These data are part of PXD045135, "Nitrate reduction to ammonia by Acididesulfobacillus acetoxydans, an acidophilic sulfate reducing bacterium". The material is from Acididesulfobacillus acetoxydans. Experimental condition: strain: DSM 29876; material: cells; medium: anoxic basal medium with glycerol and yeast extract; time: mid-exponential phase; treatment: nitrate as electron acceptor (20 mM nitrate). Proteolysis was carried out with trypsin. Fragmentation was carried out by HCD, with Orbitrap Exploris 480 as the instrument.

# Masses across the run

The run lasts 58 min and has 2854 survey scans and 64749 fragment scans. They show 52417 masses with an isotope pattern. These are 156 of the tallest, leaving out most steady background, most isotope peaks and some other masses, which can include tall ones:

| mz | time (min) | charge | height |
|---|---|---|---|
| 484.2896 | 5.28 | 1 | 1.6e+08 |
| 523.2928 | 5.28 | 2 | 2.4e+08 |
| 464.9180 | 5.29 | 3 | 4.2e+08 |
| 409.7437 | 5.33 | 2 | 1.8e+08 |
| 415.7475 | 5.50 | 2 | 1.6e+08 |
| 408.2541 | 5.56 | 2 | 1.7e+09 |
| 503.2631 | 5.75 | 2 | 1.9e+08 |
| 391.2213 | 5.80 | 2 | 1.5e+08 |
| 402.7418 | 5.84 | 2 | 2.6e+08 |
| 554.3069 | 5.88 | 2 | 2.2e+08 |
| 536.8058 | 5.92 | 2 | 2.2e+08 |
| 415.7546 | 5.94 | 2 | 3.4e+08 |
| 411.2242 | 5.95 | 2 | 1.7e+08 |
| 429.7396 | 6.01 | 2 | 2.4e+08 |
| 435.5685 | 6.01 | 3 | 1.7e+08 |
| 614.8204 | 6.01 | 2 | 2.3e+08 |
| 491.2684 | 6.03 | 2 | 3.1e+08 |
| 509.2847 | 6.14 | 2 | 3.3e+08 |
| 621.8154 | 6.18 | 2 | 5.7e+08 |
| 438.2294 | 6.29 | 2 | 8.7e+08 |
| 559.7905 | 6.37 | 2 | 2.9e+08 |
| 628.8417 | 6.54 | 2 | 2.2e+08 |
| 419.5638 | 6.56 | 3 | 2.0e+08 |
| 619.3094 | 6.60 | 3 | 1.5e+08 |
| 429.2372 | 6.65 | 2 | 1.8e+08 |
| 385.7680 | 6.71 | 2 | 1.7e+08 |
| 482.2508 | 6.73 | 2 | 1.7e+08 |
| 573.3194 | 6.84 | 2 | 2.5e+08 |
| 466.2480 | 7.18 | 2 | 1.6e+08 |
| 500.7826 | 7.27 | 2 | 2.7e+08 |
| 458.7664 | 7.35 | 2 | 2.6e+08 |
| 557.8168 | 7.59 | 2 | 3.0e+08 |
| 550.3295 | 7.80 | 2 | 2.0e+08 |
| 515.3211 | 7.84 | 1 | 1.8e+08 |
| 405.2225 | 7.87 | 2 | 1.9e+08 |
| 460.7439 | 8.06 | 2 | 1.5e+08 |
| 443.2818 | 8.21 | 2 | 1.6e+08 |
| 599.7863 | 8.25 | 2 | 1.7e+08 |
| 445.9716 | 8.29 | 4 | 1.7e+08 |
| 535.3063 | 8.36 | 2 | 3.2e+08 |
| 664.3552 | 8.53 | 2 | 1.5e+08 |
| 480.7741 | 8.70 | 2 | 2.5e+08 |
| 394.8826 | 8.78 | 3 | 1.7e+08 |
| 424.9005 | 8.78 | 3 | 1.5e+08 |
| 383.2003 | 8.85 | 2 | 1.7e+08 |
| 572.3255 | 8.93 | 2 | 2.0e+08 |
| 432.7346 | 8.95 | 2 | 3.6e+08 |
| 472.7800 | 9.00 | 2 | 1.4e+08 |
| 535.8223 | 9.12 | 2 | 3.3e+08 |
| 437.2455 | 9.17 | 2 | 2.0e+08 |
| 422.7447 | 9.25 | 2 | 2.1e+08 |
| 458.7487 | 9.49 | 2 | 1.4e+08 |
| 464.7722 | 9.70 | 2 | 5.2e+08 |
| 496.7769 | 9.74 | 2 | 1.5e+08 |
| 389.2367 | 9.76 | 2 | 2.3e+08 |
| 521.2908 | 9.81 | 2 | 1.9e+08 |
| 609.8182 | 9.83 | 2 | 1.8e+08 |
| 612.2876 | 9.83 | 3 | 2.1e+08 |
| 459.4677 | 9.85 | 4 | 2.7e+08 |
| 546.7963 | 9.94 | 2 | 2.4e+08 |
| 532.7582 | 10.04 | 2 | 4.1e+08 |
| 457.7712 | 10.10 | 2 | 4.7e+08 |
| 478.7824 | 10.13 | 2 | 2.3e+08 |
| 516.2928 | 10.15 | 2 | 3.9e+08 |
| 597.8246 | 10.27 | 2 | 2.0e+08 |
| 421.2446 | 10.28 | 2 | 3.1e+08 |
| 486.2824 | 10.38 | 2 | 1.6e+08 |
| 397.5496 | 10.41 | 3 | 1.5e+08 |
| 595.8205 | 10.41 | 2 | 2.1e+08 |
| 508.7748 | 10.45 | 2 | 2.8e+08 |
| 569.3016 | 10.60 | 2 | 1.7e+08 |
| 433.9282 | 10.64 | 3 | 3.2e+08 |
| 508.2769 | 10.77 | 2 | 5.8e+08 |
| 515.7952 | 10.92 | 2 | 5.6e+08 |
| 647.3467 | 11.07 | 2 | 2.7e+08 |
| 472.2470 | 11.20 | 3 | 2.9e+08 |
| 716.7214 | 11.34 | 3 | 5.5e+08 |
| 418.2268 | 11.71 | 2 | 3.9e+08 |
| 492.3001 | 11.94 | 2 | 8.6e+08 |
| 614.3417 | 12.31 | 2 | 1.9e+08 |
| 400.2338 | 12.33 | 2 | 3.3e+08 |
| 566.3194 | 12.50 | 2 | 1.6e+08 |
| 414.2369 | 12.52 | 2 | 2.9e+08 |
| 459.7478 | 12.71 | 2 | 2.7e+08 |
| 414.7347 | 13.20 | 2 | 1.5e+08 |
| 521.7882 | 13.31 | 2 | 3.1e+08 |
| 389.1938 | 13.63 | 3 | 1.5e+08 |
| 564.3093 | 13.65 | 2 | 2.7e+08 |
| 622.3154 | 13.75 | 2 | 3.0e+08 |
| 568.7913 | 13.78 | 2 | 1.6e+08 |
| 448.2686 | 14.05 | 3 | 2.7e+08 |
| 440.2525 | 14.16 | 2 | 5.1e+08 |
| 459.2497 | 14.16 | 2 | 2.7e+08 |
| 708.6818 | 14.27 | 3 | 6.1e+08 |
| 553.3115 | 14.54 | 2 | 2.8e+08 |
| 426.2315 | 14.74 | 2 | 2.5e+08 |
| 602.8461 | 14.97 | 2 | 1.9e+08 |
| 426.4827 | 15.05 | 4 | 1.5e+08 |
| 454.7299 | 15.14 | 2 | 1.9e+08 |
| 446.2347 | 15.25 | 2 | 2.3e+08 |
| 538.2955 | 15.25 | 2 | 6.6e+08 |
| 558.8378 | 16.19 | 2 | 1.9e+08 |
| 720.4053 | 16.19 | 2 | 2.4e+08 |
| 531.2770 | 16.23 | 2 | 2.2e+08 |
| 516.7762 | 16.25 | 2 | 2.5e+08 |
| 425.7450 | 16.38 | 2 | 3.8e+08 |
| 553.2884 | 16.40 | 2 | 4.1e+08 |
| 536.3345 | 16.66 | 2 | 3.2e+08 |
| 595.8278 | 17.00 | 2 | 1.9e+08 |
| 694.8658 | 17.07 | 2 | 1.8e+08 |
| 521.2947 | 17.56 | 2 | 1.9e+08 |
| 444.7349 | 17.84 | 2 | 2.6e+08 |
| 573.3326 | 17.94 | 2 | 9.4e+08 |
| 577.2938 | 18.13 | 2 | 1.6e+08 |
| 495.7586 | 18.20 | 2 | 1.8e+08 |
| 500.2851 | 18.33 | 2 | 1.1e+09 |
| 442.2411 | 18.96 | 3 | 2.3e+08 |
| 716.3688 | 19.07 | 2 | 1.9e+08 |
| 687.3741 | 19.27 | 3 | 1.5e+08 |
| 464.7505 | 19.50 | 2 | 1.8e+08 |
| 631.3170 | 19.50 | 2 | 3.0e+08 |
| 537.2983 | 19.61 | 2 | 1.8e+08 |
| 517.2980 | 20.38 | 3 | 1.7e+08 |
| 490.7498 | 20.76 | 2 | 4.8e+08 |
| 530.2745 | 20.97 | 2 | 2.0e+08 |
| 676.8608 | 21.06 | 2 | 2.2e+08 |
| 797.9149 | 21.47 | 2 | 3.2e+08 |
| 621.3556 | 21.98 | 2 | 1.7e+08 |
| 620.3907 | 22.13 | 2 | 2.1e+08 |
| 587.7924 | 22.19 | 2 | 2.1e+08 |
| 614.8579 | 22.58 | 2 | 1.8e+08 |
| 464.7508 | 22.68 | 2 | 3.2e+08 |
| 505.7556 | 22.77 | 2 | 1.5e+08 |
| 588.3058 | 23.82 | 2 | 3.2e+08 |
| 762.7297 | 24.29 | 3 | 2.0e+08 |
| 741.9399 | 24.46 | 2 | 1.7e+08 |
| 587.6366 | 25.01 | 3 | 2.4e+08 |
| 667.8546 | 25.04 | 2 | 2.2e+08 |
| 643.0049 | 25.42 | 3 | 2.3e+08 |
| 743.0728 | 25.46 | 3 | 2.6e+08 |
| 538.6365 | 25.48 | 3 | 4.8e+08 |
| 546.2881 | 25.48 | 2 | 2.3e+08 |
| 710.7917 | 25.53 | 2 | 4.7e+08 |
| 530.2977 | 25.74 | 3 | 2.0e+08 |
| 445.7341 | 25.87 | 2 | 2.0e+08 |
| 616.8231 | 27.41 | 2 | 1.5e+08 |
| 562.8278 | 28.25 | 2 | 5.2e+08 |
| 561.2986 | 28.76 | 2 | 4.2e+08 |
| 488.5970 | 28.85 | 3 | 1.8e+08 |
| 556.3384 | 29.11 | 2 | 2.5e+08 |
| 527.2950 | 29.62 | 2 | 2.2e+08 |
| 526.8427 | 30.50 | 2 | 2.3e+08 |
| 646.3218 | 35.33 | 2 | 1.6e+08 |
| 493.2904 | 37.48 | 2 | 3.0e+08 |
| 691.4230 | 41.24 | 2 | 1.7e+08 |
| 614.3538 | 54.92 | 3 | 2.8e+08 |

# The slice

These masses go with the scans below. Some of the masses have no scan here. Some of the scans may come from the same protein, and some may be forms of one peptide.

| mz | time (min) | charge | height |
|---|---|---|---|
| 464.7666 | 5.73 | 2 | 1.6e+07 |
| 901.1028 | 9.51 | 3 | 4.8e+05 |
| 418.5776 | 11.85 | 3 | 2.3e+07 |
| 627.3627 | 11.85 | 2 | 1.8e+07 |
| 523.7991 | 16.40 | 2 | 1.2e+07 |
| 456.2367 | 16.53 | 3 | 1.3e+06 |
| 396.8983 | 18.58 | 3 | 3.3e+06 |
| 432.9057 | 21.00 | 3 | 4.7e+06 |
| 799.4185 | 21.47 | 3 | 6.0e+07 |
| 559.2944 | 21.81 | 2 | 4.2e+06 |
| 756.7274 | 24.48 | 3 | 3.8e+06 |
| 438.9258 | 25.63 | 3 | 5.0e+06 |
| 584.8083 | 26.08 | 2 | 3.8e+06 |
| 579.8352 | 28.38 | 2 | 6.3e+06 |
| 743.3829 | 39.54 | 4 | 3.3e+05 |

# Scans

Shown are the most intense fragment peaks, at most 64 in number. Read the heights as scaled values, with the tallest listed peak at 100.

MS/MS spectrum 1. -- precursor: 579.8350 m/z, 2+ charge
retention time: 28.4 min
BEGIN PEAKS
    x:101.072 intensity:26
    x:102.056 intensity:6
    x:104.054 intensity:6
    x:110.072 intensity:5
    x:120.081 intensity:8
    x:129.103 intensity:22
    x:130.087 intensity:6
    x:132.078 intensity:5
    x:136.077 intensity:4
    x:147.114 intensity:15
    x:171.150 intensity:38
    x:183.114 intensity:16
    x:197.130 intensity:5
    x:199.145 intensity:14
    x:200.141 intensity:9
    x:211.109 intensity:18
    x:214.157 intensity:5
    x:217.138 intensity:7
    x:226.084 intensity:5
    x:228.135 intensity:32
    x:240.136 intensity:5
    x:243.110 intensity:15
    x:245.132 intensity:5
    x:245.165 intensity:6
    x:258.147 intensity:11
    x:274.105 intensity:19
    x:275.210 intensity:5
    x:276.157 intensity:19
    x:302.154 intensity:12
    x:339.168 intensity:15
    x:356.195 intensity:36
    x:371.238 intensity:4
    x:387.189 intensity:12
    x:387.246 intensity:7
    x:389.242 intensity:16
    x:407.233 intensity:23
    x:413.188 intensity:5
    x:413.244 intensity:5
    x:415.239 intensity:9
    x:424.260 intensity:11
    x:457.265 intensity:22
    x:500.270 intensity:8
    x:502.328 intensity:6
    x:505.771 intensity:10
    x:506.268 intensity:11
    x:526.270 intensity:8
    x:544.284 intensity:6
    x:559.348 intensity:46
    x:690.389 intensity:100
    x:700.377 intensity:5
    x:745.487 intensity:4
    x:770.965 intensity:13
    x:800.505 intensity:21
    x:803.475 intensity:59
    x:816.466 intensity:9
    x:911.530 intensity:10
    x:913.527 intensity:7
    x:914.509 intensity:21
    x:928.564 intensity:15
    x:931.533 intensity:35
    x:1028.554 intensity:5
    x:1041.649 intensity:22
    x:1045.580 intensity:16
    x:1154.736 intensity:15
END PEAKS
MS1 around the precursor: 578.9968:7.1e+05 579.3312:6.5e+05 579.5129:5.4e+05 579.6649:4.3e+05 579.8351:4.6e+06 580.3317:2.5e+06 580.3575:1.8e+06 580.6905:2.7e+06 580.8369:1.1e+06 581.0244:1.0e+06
Ion assignments: [(147.114, "y1"), (276.157, "y2"), (389.242, "y3"), (502.328, "y4"), (559.348, "y5"), (690.389, "y6"), (803.475, "y7"), (931.533, "y8"), (1045.580, "y9"), (228.135, "b2"), (356.195, "b3"), (129.103, "y1-H2O"), (130.087, "y1-NH3"), (258.147, "y2-H2O"), (913.527, "y8-H2O"), (914.509, "y8-NH3"), (457.265, "y8-H2O²⁺"), (1028.554, "y9-NH3"), (211.109, "b2-NH3"), (339.168, "b3-NH3"), (200.141, "a2"), (217.138, "int IM-CO"), (243.110, "int NQ"), (245.132, "int IM"), (302.154, "int IMG"), (413.244, "int GLIE"), (415.239, "int IMGL"), (101.072, "immonium Q"), (102.056, "immonium E"), (104.054, "immonium M")]
Interpretation: LNQIMGLIEK (secure)
From: FlaG protein (DEACI_2062, A0A8S0XD64)
Probable second peptide in the scan: VVSGEILLQGQNLLKK, charge 3, m/z 580.36; its peaks: b2 199.145, y2 275.210, y7 800.505, y8 928.564, y9 1041.649, y10 1154.736

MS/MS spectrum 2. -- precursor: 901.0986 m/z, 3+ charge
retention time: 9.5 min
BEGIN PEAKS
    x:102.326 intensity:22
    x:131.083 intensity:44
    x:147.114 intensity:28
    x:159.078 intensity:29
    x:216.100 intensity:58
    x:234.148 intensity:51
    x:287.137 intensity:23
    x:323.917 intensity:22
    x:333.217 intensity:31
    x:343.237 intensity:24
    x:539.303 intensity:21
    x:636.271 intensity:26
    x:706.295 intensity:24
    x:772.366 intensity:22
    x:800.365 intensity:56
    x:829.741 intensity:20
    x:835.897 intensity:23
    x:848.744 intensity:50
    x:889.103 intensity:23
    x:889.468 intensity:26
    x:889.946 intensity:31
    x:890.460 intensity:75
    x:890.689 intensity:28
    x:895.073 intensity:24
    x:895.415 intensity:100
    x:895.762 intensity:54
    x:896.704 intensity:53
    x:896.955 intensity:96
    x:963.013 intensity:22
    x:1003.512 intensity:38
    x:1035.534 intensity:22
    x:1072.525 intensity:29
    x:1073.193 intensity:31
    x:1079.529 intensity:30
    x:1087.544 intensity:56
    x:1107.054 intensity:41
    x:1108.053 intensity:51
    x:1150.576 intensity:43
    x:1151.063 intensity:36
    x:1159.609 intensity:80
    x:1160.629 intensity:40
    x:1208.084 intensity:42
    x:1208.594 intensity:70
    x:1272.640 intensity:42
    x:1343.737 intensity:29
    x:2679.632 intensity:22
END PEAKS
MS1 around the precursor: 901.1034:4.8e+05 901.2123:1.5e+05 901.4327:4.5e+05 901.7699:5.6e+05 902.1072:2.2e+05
Ion assignments: [(147.114, "y1"), (234.148, "y2"), (333.217, "y3"), (889.468, "y8"), (1003.512, "y9"), (1159.609, "y11"), (1343.737, "y13"), (963.013, "y19²⁺"), (1107.054, "y23²⁺"), (1150.576, "y24²⁺"), (1208.084, "y25²⁺"), (159.078, "b2"), (216.100, "b3"), (287.137, "b4"), (636.271, "b15²⁺"), (800.365, "b19²⁺"), (706.295, "b17-H2O²⁺"), (131.083, "a2"), (895.415, "precursor-NH3³⁺"), (1208.594, "y25²⁺ iso1")]
Interpretation: SAGADSGSGSGKDGHSALGVNTQNNVVSK (secure)
From: BlaR1 peptidase M56 (DEACI_2890, A0A8S0X040)

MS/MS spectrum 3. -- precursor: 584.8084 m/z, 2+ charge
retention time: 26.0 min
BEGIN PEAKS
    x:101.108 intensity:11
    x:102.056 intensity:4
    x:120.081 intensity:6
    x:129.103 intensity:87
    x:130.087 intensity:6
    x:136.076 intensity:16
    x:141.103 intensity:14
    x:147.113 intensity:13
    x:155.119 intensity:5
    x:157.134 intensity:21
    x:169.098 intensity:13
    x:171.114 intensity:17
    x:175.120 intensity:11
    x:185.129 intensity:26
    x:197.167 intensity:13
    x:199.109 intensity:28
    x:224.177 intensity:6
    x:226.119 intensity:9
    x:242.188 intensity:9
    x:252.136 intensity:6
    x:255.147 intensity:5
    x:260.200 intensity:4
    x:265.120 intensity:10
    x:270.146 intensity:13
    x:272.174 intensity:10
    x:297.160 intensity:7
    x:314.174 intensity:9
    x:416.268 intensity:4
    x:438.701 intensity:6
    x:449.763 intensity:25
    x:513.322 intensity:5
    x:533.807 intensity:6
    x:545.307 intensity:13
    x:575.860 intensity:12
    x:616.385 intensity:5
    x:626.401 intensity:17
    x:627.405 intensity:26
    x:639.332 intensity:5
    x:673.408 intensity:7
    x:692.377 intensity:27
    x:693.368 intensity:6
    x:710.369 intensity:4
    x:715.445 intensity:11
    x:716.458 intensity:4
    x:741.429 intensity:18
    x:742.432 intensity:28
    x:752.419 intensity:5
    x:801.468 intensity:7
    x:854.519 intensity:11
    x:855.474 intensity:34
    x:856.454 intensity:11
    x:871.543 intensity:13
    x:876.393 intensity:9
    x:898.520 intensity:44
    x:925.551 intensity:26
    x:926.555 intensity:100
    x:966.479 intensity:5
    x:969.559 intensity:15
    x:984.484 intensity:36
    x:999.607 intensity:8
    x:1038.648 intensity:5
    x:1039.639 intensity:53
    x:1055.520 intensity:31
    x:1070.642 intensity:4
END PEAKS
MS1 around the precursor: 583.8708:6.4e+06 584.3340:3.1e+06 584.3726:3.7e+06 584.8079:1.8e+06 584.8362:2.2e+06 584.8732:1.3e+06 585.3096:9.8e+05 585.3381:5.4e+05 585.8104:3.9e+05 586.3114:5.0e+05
Ion assignments: [(175.120, "y1"), (416.268, "y3"), (545.307, "y4"), (692.377, "y5"), (984.484, "y7"), (1055.520, "y8"), (185.129, "b2"), (314.174, "b3"), (966.479, "y7-H2O"), (157.134, "a2"), (102.056, "immonium E"), (120.081, "immonium F"), (136.076, "immonium Y")]
Interpretation: IAEYFEQLR (secure)
From: Acetyl-CoA carboxylase (DEACI_2500, A0A8S0WGS3)
Probable second peptide in the scan: TPAPQWNLIK, charge 2, m/z 584.34; its peaks: y1 147.113, b2 199.109, y2 260.200, b3 270.146, y5 673.408, y6 801.468, y7 898.520, y8 969.559

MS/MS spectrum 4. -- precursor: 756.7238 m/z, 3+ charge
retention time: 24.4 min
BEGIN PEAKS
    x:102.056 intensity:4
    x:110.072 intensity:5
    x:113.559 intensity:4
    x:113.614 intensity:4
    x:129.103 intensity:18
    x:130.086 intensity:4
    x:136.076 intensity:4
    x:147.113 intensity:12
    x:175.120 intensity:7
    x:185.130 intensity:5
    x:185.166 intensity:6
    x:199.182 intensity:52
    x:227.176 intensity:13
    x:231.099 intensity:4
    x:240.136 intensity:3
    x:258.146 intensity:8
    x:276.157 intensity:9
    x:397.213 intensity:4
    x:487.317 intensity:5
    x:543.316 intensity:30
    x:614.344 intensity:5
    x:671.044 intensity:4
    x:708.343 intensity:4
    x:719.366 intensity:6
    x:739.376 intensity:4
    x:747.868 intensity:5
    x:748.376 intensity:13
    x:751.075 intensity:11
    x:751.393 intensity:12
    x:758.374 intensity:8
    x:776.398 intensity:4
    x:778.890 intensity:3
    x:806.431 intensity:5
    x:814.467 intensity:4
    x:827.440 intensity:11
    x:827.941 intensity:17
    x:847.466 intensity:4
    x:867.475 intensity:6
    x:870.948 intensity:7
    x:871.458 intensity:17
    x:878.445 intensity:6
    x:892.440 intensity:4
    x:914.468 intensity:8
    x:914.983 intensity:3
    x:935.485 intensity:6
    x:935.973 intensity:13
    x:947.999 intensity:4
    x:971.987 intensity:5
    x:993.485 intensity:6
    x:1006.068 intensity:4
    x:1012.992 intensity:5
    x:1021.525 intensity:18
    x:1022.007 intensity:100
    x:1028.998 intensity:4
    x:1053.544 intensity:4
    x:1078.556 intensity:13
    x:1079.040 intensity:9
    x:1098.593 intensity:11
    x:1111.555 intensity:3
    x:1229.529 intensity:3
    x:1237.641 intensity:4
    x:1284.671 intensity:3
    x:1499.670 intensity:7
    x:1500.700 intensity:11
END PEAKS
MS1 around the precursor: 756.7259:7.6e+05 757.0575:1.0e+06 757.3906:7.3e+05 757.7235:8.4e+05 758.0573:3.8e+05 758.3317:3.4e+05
Ion assignments: [(147.113, "y1"), (276.157, "y2"), (543.316, "y5"), (614.344, "y6"), (814.467, "y8"), (827.440, "y16²⁺"), (870.948, "y17²⁺"), (935.485, "y18²⁺"), (227.176, "b2"), (129.103, "y1-H2O"), (130.086, "y1-NH3"), (258.146, "y2-H2O"), (1012.992, "y20-NH3²⁺"), (199.182, "a2"), (397.213, "int PGLE"), (102.056, "immonium E"), (827.941, "y16²⁺ iso1")]
Interpretation: IIGDESPMTARPADSLAPGLEK (probable)
From: Acetyl-CoA carboxylase (DEACI_2500, A0A8S0WGS3)

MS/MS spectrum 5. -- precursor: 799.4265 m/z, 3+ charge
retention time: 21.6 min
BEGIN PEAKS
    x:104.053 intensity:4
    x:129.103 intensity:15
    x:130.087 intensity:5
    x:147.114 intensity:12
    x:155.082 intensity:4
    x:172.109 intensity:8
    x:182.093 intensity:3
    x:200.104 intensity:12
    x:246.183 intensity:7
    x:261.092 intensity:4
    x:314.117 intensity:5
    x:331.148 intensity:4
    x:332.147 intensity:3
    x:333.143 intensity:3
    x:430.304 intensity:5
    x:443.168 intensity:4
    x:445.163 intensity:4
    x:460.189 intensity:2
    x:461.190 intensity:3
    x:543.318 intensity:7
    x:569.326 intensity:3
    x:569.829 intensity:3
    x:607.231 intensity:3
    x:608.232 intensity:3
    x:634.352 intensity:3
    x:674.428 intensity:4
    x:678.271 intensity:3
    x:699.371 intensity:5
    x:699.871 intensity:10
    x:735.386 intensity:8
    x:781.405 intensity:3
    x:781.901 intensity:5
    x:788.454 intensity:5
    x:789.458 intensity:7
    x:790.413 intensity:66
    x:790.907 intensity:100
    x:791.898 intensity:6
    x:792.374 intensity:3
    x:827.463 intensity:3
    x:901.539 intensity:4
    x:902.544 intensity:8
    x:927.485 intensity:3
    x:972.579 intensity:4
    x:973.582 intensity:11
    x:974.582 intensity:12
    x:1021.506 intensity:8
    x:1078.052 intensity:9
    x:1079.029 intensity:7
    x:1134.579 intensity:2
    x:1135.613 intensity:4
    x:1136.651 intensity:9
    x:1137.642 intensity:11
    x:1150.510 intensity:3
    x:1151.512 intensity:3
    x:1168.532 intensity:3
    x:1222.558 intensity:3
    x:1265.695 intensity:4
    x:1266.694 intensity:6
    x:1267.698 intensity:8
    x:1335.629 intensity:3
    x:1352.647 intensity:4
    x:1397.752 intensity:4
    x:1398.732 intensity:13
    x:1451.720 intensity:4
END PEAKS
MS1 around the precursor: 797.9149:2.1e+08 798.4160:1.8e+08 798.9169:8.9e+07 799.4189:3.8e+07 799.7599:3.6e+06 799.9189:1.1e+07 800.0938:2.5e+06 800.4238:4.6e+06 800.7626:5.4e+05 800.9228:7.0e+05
Ion assignments: [(147.114, "y1"), (543.318, "y5"), (1021.506, "y20²⁺"), (1078.052, "y21²⁺"), (1134.579, "y22²⁺"), (791.898, "b15²⁺"), (927.485, "b18²⁺"), (129.103, "y1-H2O"), (130.087, "y1-NH3"), (104.053, "immonium M")]
Interpretation: KIIGDESPMTARPADSLAPGLEK (probable)
From: Acetyl-CoA carboxylase (DEACI_2500, A0A8S0WGS3)
Probable second peptide in the scan: QAMEYAIDKDALVK, charge 2, m/z 797.91; its peaks: b2 200.104, y2 246.183, b3 331.148, y4 430.304, b4 460.189, y7 788.454, y8 901.539, y9 972.579

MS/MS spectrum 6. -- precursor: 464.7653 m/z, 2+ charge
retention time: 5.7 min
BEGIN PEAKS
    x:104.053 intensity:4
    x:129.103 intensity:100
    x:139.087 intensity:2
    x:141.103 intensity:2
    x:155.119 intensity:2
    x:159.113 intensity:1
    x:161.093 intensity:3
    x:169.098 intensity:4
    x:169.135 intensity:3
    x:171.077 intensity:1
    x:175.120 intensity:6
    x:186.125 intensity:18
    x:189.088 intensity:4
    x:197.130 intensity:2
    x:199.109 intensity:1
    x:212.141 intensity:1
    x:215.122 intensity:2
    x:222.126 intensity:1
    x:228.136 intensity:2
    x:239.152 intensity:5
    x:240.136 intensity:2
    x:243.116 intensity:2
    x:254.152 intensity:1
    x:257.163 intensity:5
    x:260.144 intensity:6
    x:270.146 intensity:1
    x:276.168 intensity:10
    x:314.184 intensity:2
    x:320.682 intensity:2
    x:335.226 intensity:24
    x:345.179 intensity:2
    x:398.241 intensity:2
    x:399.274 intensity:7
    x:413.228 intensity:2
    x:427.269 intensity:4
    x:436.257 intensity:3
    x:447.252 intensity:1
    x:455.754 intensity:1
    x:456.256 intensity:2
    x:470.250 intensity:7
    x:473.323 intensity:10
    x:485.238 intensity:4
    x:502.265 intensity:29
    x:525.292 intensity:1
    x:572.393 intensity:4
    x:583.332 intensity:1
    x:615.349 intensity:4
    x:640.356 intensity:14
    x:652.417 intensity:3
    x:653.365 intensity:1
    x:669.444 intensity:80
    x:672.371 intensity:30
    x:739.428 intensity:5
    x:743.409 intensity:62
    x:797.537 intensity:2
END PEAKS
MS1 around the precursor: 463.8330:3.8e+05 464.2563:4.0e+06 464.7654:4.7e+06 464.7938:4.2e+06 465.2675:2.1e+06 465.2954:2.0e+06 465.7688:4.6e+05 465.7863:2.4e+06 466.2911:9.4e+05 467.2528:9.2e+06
Ion assignments: [(175.120, "y1"), (276.168, "y2"), (502.265, "y4"), (615.349, "y5"), (672.371, "y6"), (743.409, "y7"), (436.257, "y8²⁺"), (186.125, "b2"), (257.163, "b3"), (314.184, "b4"), (427.269, "b5"), (653.365, "b7"), (485.238, "y4-NH3"), (169.098, "b2-NH3"), (239.152, "b3-H2O"), (240.136, "b3-NH3"), (254.152, "b6-NH3²⁺"), (399.274, "a5"), (456.256, "precursor-NH3²⁺")]
Interpretation: GKAGLPETR (secure)
From: Acetyl-CoA carboxylase (DEACI_2500, A0A8S0WGS3)

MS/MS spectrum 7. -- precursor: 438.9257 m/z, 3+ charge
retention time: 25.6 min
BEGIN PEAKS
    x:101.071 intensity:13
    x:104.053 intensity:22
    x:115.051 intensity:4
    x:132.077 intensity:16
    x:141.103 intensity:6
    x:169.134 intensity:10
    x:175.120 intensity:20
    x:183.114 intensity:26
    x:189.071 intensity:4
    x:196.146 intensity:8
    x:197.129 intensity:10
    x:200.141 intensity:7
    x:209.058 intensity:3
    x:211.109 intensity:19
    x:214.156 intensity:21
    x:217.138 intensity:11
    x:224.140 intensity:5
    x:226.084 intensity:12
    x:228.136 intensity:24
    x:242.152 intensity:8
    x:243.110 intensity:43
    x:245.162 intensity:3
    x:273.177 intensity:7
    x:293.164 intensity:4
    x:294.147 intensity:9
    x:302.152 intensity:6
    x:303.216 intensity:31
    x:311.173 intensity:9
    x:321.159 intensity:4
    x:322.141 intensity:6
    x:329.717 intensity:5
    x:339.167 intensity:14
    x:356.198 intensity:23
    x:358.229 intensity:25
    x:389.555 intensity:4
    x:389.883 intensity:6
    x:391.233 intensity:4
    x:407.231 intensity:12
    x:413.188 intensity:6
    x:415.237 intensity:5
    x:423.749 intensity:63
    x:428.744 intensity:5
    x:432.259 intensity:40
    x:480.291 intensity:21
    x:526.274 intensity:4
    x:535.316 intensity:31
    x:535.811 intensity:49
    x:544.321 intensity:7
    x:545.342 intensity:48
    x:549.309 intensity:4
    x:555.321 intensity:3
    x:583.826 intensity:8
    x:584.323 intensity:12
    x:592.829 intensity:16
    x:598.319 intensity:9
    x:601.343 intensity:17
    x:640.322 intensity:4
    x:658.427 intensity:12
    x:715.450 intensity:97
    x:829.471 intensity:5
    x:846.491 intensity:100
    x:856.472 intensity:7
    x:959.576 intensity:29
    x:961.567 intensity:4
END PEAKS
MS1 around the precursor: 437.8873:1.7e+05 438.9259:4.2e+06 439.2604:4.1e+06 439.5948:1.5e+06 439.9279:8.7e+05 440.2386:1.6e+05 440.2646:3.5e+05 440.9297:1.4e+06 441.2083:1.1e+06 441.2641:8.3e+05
Compared with scan 1, this peptide measures about 156.10 Da heavier. Shared peaks include scan 1's b2 and b3. Shifted by that mass: that scan's y1 to 303.216 (y2 here), y2 to 432.259 (y3 here), y3 to 545.342 (y4 here), y4 to 658.427 (y5 here), y5 to 715.450 (y6 here).
Ion assignments: [(175.120, "y1"), (303.216, "y2"), (432.259, "y3"), (545.342, "y4"), (273.177, "y4²⁺"), (658.427, "y5"), (329.717, "y5²⁺"), (715.450, "y6"), (358.229, "y6²⁺"), (846.491, "y7"), (423.749, "y7²⁺"), (959.576, "y8"), (480.291, "y8²⁺"), (544.321, "y9²⁺"), (601.343, "y10²⁺"), (228.136, "b2"), (356.198, "b3"), (415.237, "y3-NH3"), (829.471, "y7-NH3"), (535.316, "y9-H2O²⁺"), (535.811, "y9-NH3²⁺"), (592.829, "y10-NH3²⁺"), (211.109, "b2-NH3"), (339.167, "b3-NH3"), (200.141, "a2"), (189.071, "int MG"), (214.156, "int QI-CO"), (242.152, "int QI"), (243.110, "int NQ"), (302.152, "int IMG"), (101.071, "immonium Q"), (104.053, "immonium M")]
Interpretation: LNQIMGLIEKR (secure)
From: FlaG protein (DEACI_2062, A0A8S0XD64)

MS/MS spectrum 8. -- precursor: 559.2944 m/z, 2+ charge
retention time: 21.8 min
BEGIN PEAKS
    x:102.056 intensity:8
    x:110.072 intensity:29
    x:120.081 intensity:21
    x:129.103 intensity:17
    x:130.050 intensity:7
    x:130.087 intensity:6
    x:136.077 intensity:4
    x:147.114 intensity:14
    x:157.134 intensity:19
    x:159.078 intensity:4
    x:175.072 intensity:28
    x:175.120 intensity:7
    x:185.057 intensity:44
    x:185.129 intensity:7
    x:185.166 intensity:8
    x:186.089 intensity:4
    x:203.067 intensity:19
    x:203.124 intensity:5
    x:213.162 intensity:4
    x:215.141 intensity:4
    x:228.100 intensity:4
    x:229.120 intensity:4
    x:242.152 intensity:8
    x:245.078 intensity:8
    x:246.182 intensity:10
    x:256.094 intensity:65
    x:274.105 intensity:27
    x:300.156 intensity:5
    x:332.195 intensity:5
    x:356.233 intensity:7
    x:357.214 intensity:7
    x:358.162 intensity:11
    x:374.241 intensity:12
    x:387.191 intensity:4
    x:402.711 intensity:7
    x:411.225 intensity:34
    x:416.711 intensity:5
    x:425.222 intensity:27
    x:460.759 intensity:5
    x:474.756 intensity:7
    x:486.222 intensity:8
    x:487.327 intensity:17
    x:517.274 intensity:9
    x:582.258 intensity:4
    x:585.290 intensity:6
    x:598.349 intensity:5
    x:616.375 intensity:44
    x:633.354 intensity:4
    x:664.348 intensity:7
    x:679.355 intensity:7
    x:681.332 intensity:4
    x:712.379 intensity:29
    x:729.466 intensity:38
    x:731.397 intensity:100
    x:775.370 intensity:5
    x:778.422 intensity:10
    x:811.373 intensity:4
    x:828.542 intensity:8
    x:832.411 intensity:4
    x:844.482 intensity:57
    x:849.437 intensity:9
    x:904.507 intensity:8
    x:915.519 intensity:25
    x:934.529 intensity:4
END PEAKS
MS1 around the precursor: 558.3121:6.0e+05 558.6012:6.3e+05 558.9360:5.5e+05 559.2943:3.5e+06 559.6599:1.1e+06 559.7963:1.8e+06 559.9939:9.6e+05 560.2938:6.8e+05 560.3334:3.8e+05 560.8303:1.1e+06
Ion assignments: [(147.114, "y1"), (246.182, "y2"), (374.241, "y3"), (487.327, "y4"), (616.375, "y5"), (731.397, "y6"), (844.482, "y7"), (915.519, "y8"), (203.067, "b2"), (274.105, "b3"), (387.191, "b4"), (129.103, "y1-H2O"), (130.087, "y1-NH3"), (356.233, "y3-H2O"), (357.214, "y3-NH3"), (185.057, "b2-H2O"), (256.094, "b3-H2O"), (175.072, "a2"), (157.134, "int AL-CO"), (159.078, "int SA"), (185.129, "int AL"), (229.120, "int LD"), (242.152, "int IQ"), (245.078, "int DE"), (300.156, "int ALD"), (358.162, "int LDE"), (486.222, "int DEIQ"), (102.056, "immonium E")]
Interpretation: DSALDEIQVK (secure)
From: FlaG protein (DEACI_2062, A0A8S0XD64)

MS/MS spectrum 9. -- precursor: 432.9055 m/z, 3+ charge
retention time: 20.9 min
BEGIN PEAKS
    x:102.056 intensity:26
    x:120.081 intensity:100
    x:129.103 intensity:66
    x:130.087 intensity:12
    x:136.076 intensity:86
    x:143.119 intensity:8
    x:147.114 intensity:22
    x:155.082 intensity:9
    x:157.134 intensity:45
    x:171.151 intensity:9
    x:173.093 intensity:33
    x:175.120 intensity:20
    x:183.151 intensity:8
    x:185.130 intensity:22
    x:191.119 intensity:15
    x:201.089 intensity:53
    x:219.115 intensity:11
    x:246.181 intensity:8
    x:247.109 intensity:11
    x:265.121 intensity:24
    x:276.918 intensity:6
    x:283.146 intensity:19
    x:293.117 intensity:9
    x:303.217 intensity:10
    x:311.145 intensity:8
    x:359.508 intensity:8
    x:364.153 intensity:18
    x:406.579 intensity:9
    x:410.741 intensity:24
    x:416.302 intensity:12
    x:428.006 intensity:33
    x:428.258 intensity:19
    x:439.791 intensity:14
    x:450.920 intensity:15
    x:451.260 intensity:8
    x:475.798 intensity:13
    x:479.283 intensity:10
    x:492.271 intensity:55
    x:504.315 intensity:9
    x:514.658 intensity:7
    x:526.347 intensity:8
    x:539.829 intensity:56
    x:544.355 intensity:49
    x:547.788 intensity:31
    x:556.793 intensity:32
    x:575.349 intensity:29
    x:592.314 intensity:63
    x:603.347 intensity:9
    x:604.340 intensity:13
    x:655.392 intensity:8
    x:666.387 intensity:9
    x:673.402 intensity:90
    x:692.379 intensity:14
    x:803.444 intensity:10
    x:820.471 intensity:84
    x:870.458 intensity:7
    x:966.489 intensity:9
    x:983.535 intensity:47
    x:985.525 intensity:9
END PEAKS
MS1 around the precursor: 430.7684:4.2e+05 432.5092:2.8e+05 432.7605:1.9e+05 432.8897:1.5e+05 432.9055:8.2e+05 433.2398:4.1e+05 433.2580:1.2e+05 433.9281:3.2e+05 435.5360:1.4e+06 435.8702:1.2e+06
Compared with scan 3, the neutral mass is about 128.09 Da heavier. Shared peaks include scan 3's b2. Shifted by that mass: scan 3's y1 to 303.217 (y2 here), y3 to 544.355 (y4 here), y4 to 673.402 (y5 here), y5 to 820.471 (y6 here).
Ion assignments: [(147.114, "y1"), (303.217, "y2"), (416.302, "y3"), (544.355, "y4"), (673.402, "y5"), (820.471, "y6"), (410.741, "y6²⁺"), (983.535, "y7"), (492.271, "y7²⁺"), (556.793, "y8²⁺"), (592.314, "y9²⁺"), (185.130, "b2"), (129.103, "y1-H2O"), (130.087, "y1-NH3"), (526.347, "y4-H2O"), (655.392, "y5-H2O"), (803.444, "y6-NH3"), (547.788, "y8-H2O²⁺"), (157.134, "a2"), (173.093, "int AE-CO"), (201.089, "int AE"), (265.121, "int EY-CO"), (293.117, "int EY"), (364.153, "int AEY"), (102.056, "immonium E"), (120.081, "immonium F"), (136.076, "immonium Y")]
Interpretation: IAEYFEQLRK (secure)
From: Acetyl-CoA carboxylase (DEACI_2500, A0A8S0WGS3)

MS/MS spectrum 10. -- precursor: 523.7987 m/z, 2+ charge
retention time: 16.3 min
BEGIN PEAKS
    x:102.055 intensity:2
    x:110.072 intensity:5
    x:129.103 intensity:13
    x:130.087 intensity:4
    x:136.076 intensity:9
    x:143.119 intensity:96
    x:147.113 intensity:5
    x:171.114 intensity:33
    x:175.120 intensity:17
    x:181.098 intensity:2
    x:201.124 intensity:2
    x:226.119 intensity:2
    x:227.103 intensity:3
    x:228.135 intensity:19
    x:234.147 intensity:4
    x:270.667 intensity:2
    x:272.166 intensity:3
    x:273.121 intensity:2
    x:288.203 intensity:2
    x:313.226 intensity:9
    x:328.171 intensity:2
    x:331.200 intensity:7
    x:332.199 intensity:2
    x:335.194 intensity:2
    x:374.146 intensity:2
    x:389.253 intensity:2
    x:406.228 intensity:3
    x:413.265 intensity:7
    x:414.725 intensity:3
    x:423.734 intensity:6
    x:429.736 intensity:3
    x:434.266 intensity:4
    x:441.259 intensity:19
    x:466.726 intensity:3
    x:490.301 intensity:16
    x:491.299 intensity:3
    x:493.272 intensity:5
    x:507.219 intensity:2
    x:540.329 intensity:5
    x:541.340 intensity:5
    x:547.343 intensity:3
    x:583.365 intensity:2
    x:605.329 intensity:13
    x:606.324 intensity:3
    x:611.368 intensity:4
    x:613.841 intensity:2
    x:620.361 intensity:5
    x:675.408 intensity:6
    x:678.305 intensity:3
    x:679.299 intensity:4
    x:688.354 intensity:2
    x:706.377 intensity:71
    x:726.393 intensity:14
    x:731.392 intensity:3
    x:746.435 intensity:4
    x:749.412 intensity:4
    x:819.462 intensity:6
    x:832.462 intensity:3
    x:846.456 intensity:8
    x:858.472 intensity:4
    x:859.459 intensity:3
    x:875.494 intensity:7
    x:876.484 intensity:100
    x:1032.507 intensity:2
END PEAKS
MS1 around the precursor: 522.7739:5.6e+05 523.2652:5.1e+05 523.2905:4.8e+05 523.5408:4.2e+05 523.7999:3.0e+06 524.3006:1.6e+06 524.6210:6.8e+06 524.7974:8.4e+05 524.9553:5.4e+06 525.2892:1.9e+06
Ion assignments: [(175.120, "y1"), (288.203, "y2"), (389.253, "y3"), (490.301, "y4"), (605.329, "y5"), (706.377, "y6"), (819.462, "y7"), (876.484, "y8"), (171.114, "b2"), (228.135, "b3"), (858.472, "y8-H2O"), (859.459, "y8-NH3"), (429.736, "y8-H2O²⁺"), (143.119, "a2")]
Interpretation: AVGITDTTLR (secure)
From: Acetyl-CoA carboxylase (DEACI_2500, A0A8S0WGS3)
Probable second peptide in the scan: RGNIVADPETLATSK, charge 3, m/z 524.62; its peaks: y1 147.113, y2 234.147, y3 335.194, b4 441.259, b5 540.329, b6 611.368, y6 620.361, b7 726.393, y7 749.412, y8 846.456

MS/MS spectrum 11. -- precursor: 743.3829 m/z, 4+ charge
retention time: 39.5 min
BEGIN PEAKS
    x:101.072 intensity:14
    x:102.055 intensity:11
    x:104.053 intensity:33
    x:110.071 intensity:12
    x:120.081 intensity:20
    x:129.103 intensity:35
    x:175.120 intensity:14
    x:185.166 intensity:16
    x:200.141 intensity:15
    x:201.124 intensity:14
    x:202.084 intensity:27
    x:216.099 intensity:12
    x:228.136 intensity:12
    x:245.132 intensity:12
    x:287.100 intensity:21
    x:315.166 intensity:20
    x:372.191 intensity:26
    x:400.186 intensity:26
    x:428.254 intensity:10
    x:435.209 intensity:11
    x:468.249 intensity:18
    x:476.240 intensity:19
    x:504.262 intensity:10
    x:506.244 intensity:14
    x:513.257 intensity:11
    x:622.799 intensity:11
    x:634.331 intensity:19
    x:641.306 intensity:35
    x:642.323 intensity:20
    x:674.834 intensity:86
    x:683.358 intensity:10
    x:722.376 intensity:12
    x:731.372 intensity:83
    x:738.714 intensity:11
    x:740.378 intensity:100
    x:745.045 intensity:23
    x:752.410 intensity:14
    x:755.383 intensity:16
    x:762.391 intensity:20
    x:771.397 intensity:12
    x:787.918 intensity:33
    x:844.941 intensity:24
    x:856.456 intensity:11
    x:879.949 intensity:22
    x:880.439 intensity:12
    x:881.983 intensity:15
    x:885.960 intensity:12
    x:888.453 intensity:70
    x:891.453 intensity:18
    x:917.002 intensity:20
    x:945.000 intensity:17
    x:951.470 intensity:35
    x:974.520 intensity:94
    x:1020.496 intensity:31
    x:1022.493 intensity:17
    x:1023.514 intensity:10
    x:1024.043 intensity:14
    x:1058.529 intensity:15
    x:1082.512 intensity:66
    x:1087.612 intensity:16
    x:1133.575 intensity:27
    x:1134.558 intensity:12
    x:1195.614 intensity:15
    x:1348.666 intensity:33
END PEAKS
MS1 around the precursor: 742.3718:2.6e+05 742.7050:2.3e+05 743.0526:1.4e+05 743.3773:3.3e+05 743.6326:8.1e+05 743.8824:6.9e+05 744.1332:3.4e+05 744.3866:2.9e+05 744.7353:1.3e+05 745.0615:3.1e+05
Ion assignments: [(175.120, "y1"), (435.209, "y3"), (506.244, "y4"), (634.331, "y5"), (762.391, "y6"), (891.453, "y7"), (1020.496, "y8"), (1133.575, "y9"), (1348.666, "y11"), (674.834, "y11²⁺"), (731.372, "y12²⁺"), (787.918, "y13²⁺"), (844.941, "y14²⁺"), (888.453, "y15²⁺"), (945.000, "y16²⁺"), (513.257, "b4"), (641.306, "b5"), (740.378, "b6"), (951.470, "b9"), (476.240, "b9²⁺"), (1082.512, "b10"), (1195.614, "b11"), (755.383, "b14²⁺"), (622.799, "y10-NH3²⁺"), (879.949, "y15-NH3²⁺"), (1058.529, "y19-H2O²⁺"), (722.376, "b6-H2O"), (200.141, "int KA"), (201.124, "int IS"), (202.084, "int SN"), (216.099, "int SQ"), (228.136, "int QV"), (245.132, "int MI"), (315.166, "int ISN"), (428.254, "int ISNL"), (101.072, "immonium Q"), (102.055, "immonium E"), (104.053, "immonium M"), (110.071, "immonium H"), (120.081, "immonium F")]
Interpretation: VFEHQVPGGMISNLISQLEEQKAMER (secure)
From: Acetyl-CoA carboxylase (DEACI_2500, A0A8S0WGS3)

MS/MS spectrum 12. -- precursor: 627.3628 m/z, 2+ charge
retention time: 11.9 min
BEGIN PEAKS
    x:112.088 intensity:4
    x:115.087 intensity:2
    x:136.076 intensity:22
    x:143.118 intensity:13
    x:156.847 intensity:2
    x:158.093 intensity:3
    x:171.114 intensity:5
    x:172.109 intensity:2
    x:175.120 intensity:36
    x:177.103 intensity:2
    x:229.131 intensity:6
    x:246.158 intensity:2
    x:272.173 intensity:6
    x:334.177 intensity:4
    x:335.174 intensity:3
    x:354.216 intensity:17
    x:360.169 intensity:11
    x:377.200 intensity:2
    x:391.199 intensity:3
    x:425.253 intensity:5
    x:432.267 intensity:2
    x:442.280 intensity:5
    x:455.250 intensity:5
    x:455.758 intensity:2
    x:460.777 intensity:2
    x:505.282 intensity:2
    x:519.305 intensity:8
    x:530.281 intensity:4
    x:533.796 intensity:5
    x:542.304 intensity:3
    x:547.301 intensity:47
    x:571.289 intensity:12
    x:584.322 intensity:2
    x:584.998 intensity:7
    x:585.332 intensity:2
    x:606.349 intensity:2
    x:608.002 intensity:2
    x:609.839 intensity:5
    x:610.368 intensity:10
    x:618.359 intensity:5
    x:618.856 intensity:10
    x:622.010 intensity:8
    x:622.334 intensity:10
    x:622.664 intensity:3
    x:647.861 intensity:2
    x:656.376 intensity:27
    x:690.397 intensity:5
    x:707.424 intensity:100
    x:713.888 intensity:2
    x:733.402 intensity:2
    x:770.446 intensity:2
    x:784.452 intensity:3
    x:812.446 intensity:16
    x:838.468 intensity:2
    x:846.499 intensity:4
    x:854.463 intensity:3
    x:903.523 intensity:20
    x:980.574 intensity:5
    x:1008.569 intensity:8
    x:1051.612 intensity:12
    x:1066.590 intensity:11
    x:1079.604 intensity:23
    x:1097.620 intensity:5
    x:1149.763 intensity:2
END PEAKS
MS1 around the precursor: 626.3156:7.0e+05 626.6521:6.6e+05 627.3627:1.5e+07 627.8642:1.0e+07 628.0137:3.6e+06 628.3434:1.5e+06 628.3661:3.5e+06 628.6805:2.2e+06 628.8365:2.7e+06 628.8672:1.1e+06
Ion assignments: [(175.120, "y1"), (246.158, "y2"), (442.280, "y4"), (610.368, "y6"), (707.424, "y7"), (354.216, "y7²⁺"), (432.267, "y8²⁺"), (460.777, "y9²⁺"), (542.304, "y10²⁺"), (171.114, "b2"), (334.177, "b3"), (391.199, "b4"), (547.301, "b5"), (812.446, "b8"), (455.250, "b9²⁺"), (1008.569, "b10"), (1079.604, "b11"), (158.093, "y1-NH3"), (229.131, "y2-NH3"), (425.253, "y4-NH3"), (690.397, "y7-NH3"), (846.499, "y8-NH3"), (903.523, "y9-NH3"), (1066.590, "y10-NH3"), (533.796, "y10-NH3²⁺"), (143.118, "a2"), (519.305, "a5"), (784.452, "a8"), (980.574, "a10"), (1051.612, "a11"), (618.359, "precursor-H2O²⁺"), (618.856, "precursor-NH3²⁺"), (112.088, "immonium R-NH3"), (136.076, "immonium Y")]
Interpretation: GLYGRPPAPVAR (secure)
From: Acetyl-CoA carboxylase (DEACI_2500, A0A8S0WGS3)

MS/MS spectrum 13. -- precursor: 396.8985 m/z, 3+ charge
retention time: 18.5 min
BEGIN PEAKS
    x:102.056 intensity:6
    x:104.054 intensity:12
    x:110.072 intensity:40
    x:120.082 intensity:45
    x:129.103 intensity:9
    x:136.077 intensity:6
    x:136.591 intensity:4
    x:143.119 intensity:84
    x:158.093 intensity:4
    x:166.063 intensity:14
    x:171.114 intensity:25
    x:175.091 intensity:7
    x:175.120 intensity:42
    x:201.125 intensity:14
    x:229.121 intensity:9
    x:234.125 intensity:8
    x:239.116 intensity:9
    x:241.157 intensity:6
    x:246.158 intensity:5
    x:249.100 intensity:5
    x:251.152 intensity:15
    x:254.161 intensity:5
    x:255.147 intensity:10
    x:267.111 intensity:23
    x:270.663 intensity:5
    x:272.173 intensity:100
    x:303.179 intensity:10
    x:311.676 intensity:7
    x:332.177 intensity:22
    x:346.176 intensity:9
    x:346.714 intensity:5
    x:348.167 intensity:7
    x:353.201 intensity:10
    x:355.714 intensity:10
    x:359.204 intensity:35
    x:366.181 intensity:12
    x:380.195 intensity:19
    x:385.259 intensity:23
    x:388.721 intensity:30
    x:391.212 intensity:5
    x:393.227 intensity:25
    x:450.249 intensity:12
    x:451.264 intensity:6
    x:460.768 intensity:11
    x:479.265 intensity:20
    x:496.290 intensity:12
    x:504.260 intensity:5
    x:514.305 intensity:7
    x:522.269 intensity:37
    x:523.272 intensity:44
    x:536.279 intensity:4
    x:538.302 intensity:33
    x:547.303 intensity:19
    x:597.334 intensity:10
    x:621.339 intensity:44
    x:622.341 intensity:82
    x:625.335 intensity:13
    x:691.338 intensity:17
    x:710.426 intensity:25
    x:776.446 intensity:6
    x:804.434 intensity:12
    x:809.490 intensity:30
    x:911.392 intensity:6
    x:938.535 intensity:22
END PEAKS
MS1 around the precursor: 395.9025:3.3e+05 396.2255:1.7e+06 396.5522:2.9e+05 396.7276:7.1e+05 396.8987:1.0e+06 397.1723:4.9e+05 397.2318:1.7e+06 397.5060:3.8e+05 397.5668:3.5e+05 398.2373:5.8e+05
Ion assignments: [(175.120, "y1"), (272.173, "y2"), (136.591, "y2²⁺"), (385.259, "y3"), (514.305, "y4"), (597.334, "y5"), (710.426, "y6"), (355.714, "y6²⁺"), (809.490, "y7"), (938.535, "y8"), (538.302, "y9²⁺"), (359.204, "y9³⁺"), (251.152, "b2"), (380.195, "b3"), (479.265, "b4"), (804.434, "b7"), (158.093, "y1-NH3"), (254.161, "y2-H2O"), (255.147, "y2-NH3"), (496.290, "y4-H2O"), (346.714, "y6-H2O²⁺"), (460.768, "y8-H2O²⁺"), (450.249, "b8-H2O²⁺"), (348.167, "int HEV-H2O"), (366.181, "int HEV"), (102.056, "immonium E"), (110.072, "immonium H")]
Interpretation: IHEVLT[Dehydrated]EIPR (favoured); alternatively IHEVLTE[Dehydrated]IPR (outside chance)
The site of the modification is ambiguous.
From: Acetyl-CoA carboxylase (DEACI_2500, A0A8S0WGS3)

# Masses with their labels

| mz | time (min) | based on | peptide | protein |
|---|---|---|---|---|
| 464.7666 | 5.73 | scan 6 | GKAGLPETR | Acetyl-CoA carboxylase (A0A8S0WGS3) |
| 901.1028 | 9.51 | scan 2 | SAGADSGSGSGKDGHSALGVNTQNNVVSK | BlaR1 peptidase M56 (A0A8S0X040) |
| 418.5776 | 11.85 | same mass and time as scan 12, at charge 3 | GLYGRPPAPVAR | Acetyl-CoA carboxylase (A0A8S0WGS3) |
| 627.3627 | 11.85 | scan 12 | GLYGRPPAPVAR | Acetyl-CoA carboxylase (A0A8S0WGS3) |
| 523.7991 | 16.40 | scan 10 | AVGITDTTLR | Acetyl-CoA carboxylase (A0A8S0WGS3) |
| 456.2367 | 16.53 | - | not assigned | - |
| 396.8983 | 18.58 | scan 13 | IHEVLT[Dehydrated]EIPR (site uncertain) | Acetyl-CoA carboxylase (A0A8S0WGS3) |
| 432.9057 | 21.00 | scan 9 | IAEYFEQLRK | Acetyl-CoA carboxylase (A0A8S0WGS3) |
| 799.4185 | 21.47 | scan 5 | KIIGDESPMTARPADSLAPGLEK | Acetyl-CoA carboxylase (A0A8S0WGS3) |
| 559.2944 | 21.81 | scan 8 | DSALDEIQVK | FlaG protein (A0A8S0XD64) |
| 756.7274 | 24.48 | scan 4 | IIGDESPMTARPADSLAPGLEK | Acetyl-CoA carboxylase (A0A8S0WGS3) |
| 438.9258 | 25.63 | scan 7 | LNQIMGLIEKR | FlaG protein (A0A8S0XD64) |
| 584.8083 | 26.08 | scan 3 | IAEYFEQLR | Acetyl-CoA carboxylase (A0A8S0WGS3) |
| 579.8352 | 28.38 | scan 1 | LNQIMGLIEK | FlaG protein (A0A8S0XD64) |
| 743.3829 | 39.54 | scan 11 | VFEHQVPGGMISNLISQLEEQKAMER | Acetyl-CoA carboxylase (A0A8S0WGS3) |

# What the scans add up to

- Scans 1, 7 and 8: 3 peptides of FlaG protein (DEACI_2062, A0A8S0XD64). These scans cover residues 78-88 and 98-107 of its 144 residues.
- Scans 3, 4, 5, 6, 9, 10, 11, 12 and 13: 9 peptides of Acetyl-CoA carboxylase (DEACI_2500, A0A8S0WGS3). These scans cover residues 3-12, 266-275, 291-326, 371-382, 387-409 and 445-453 of its 628 residues.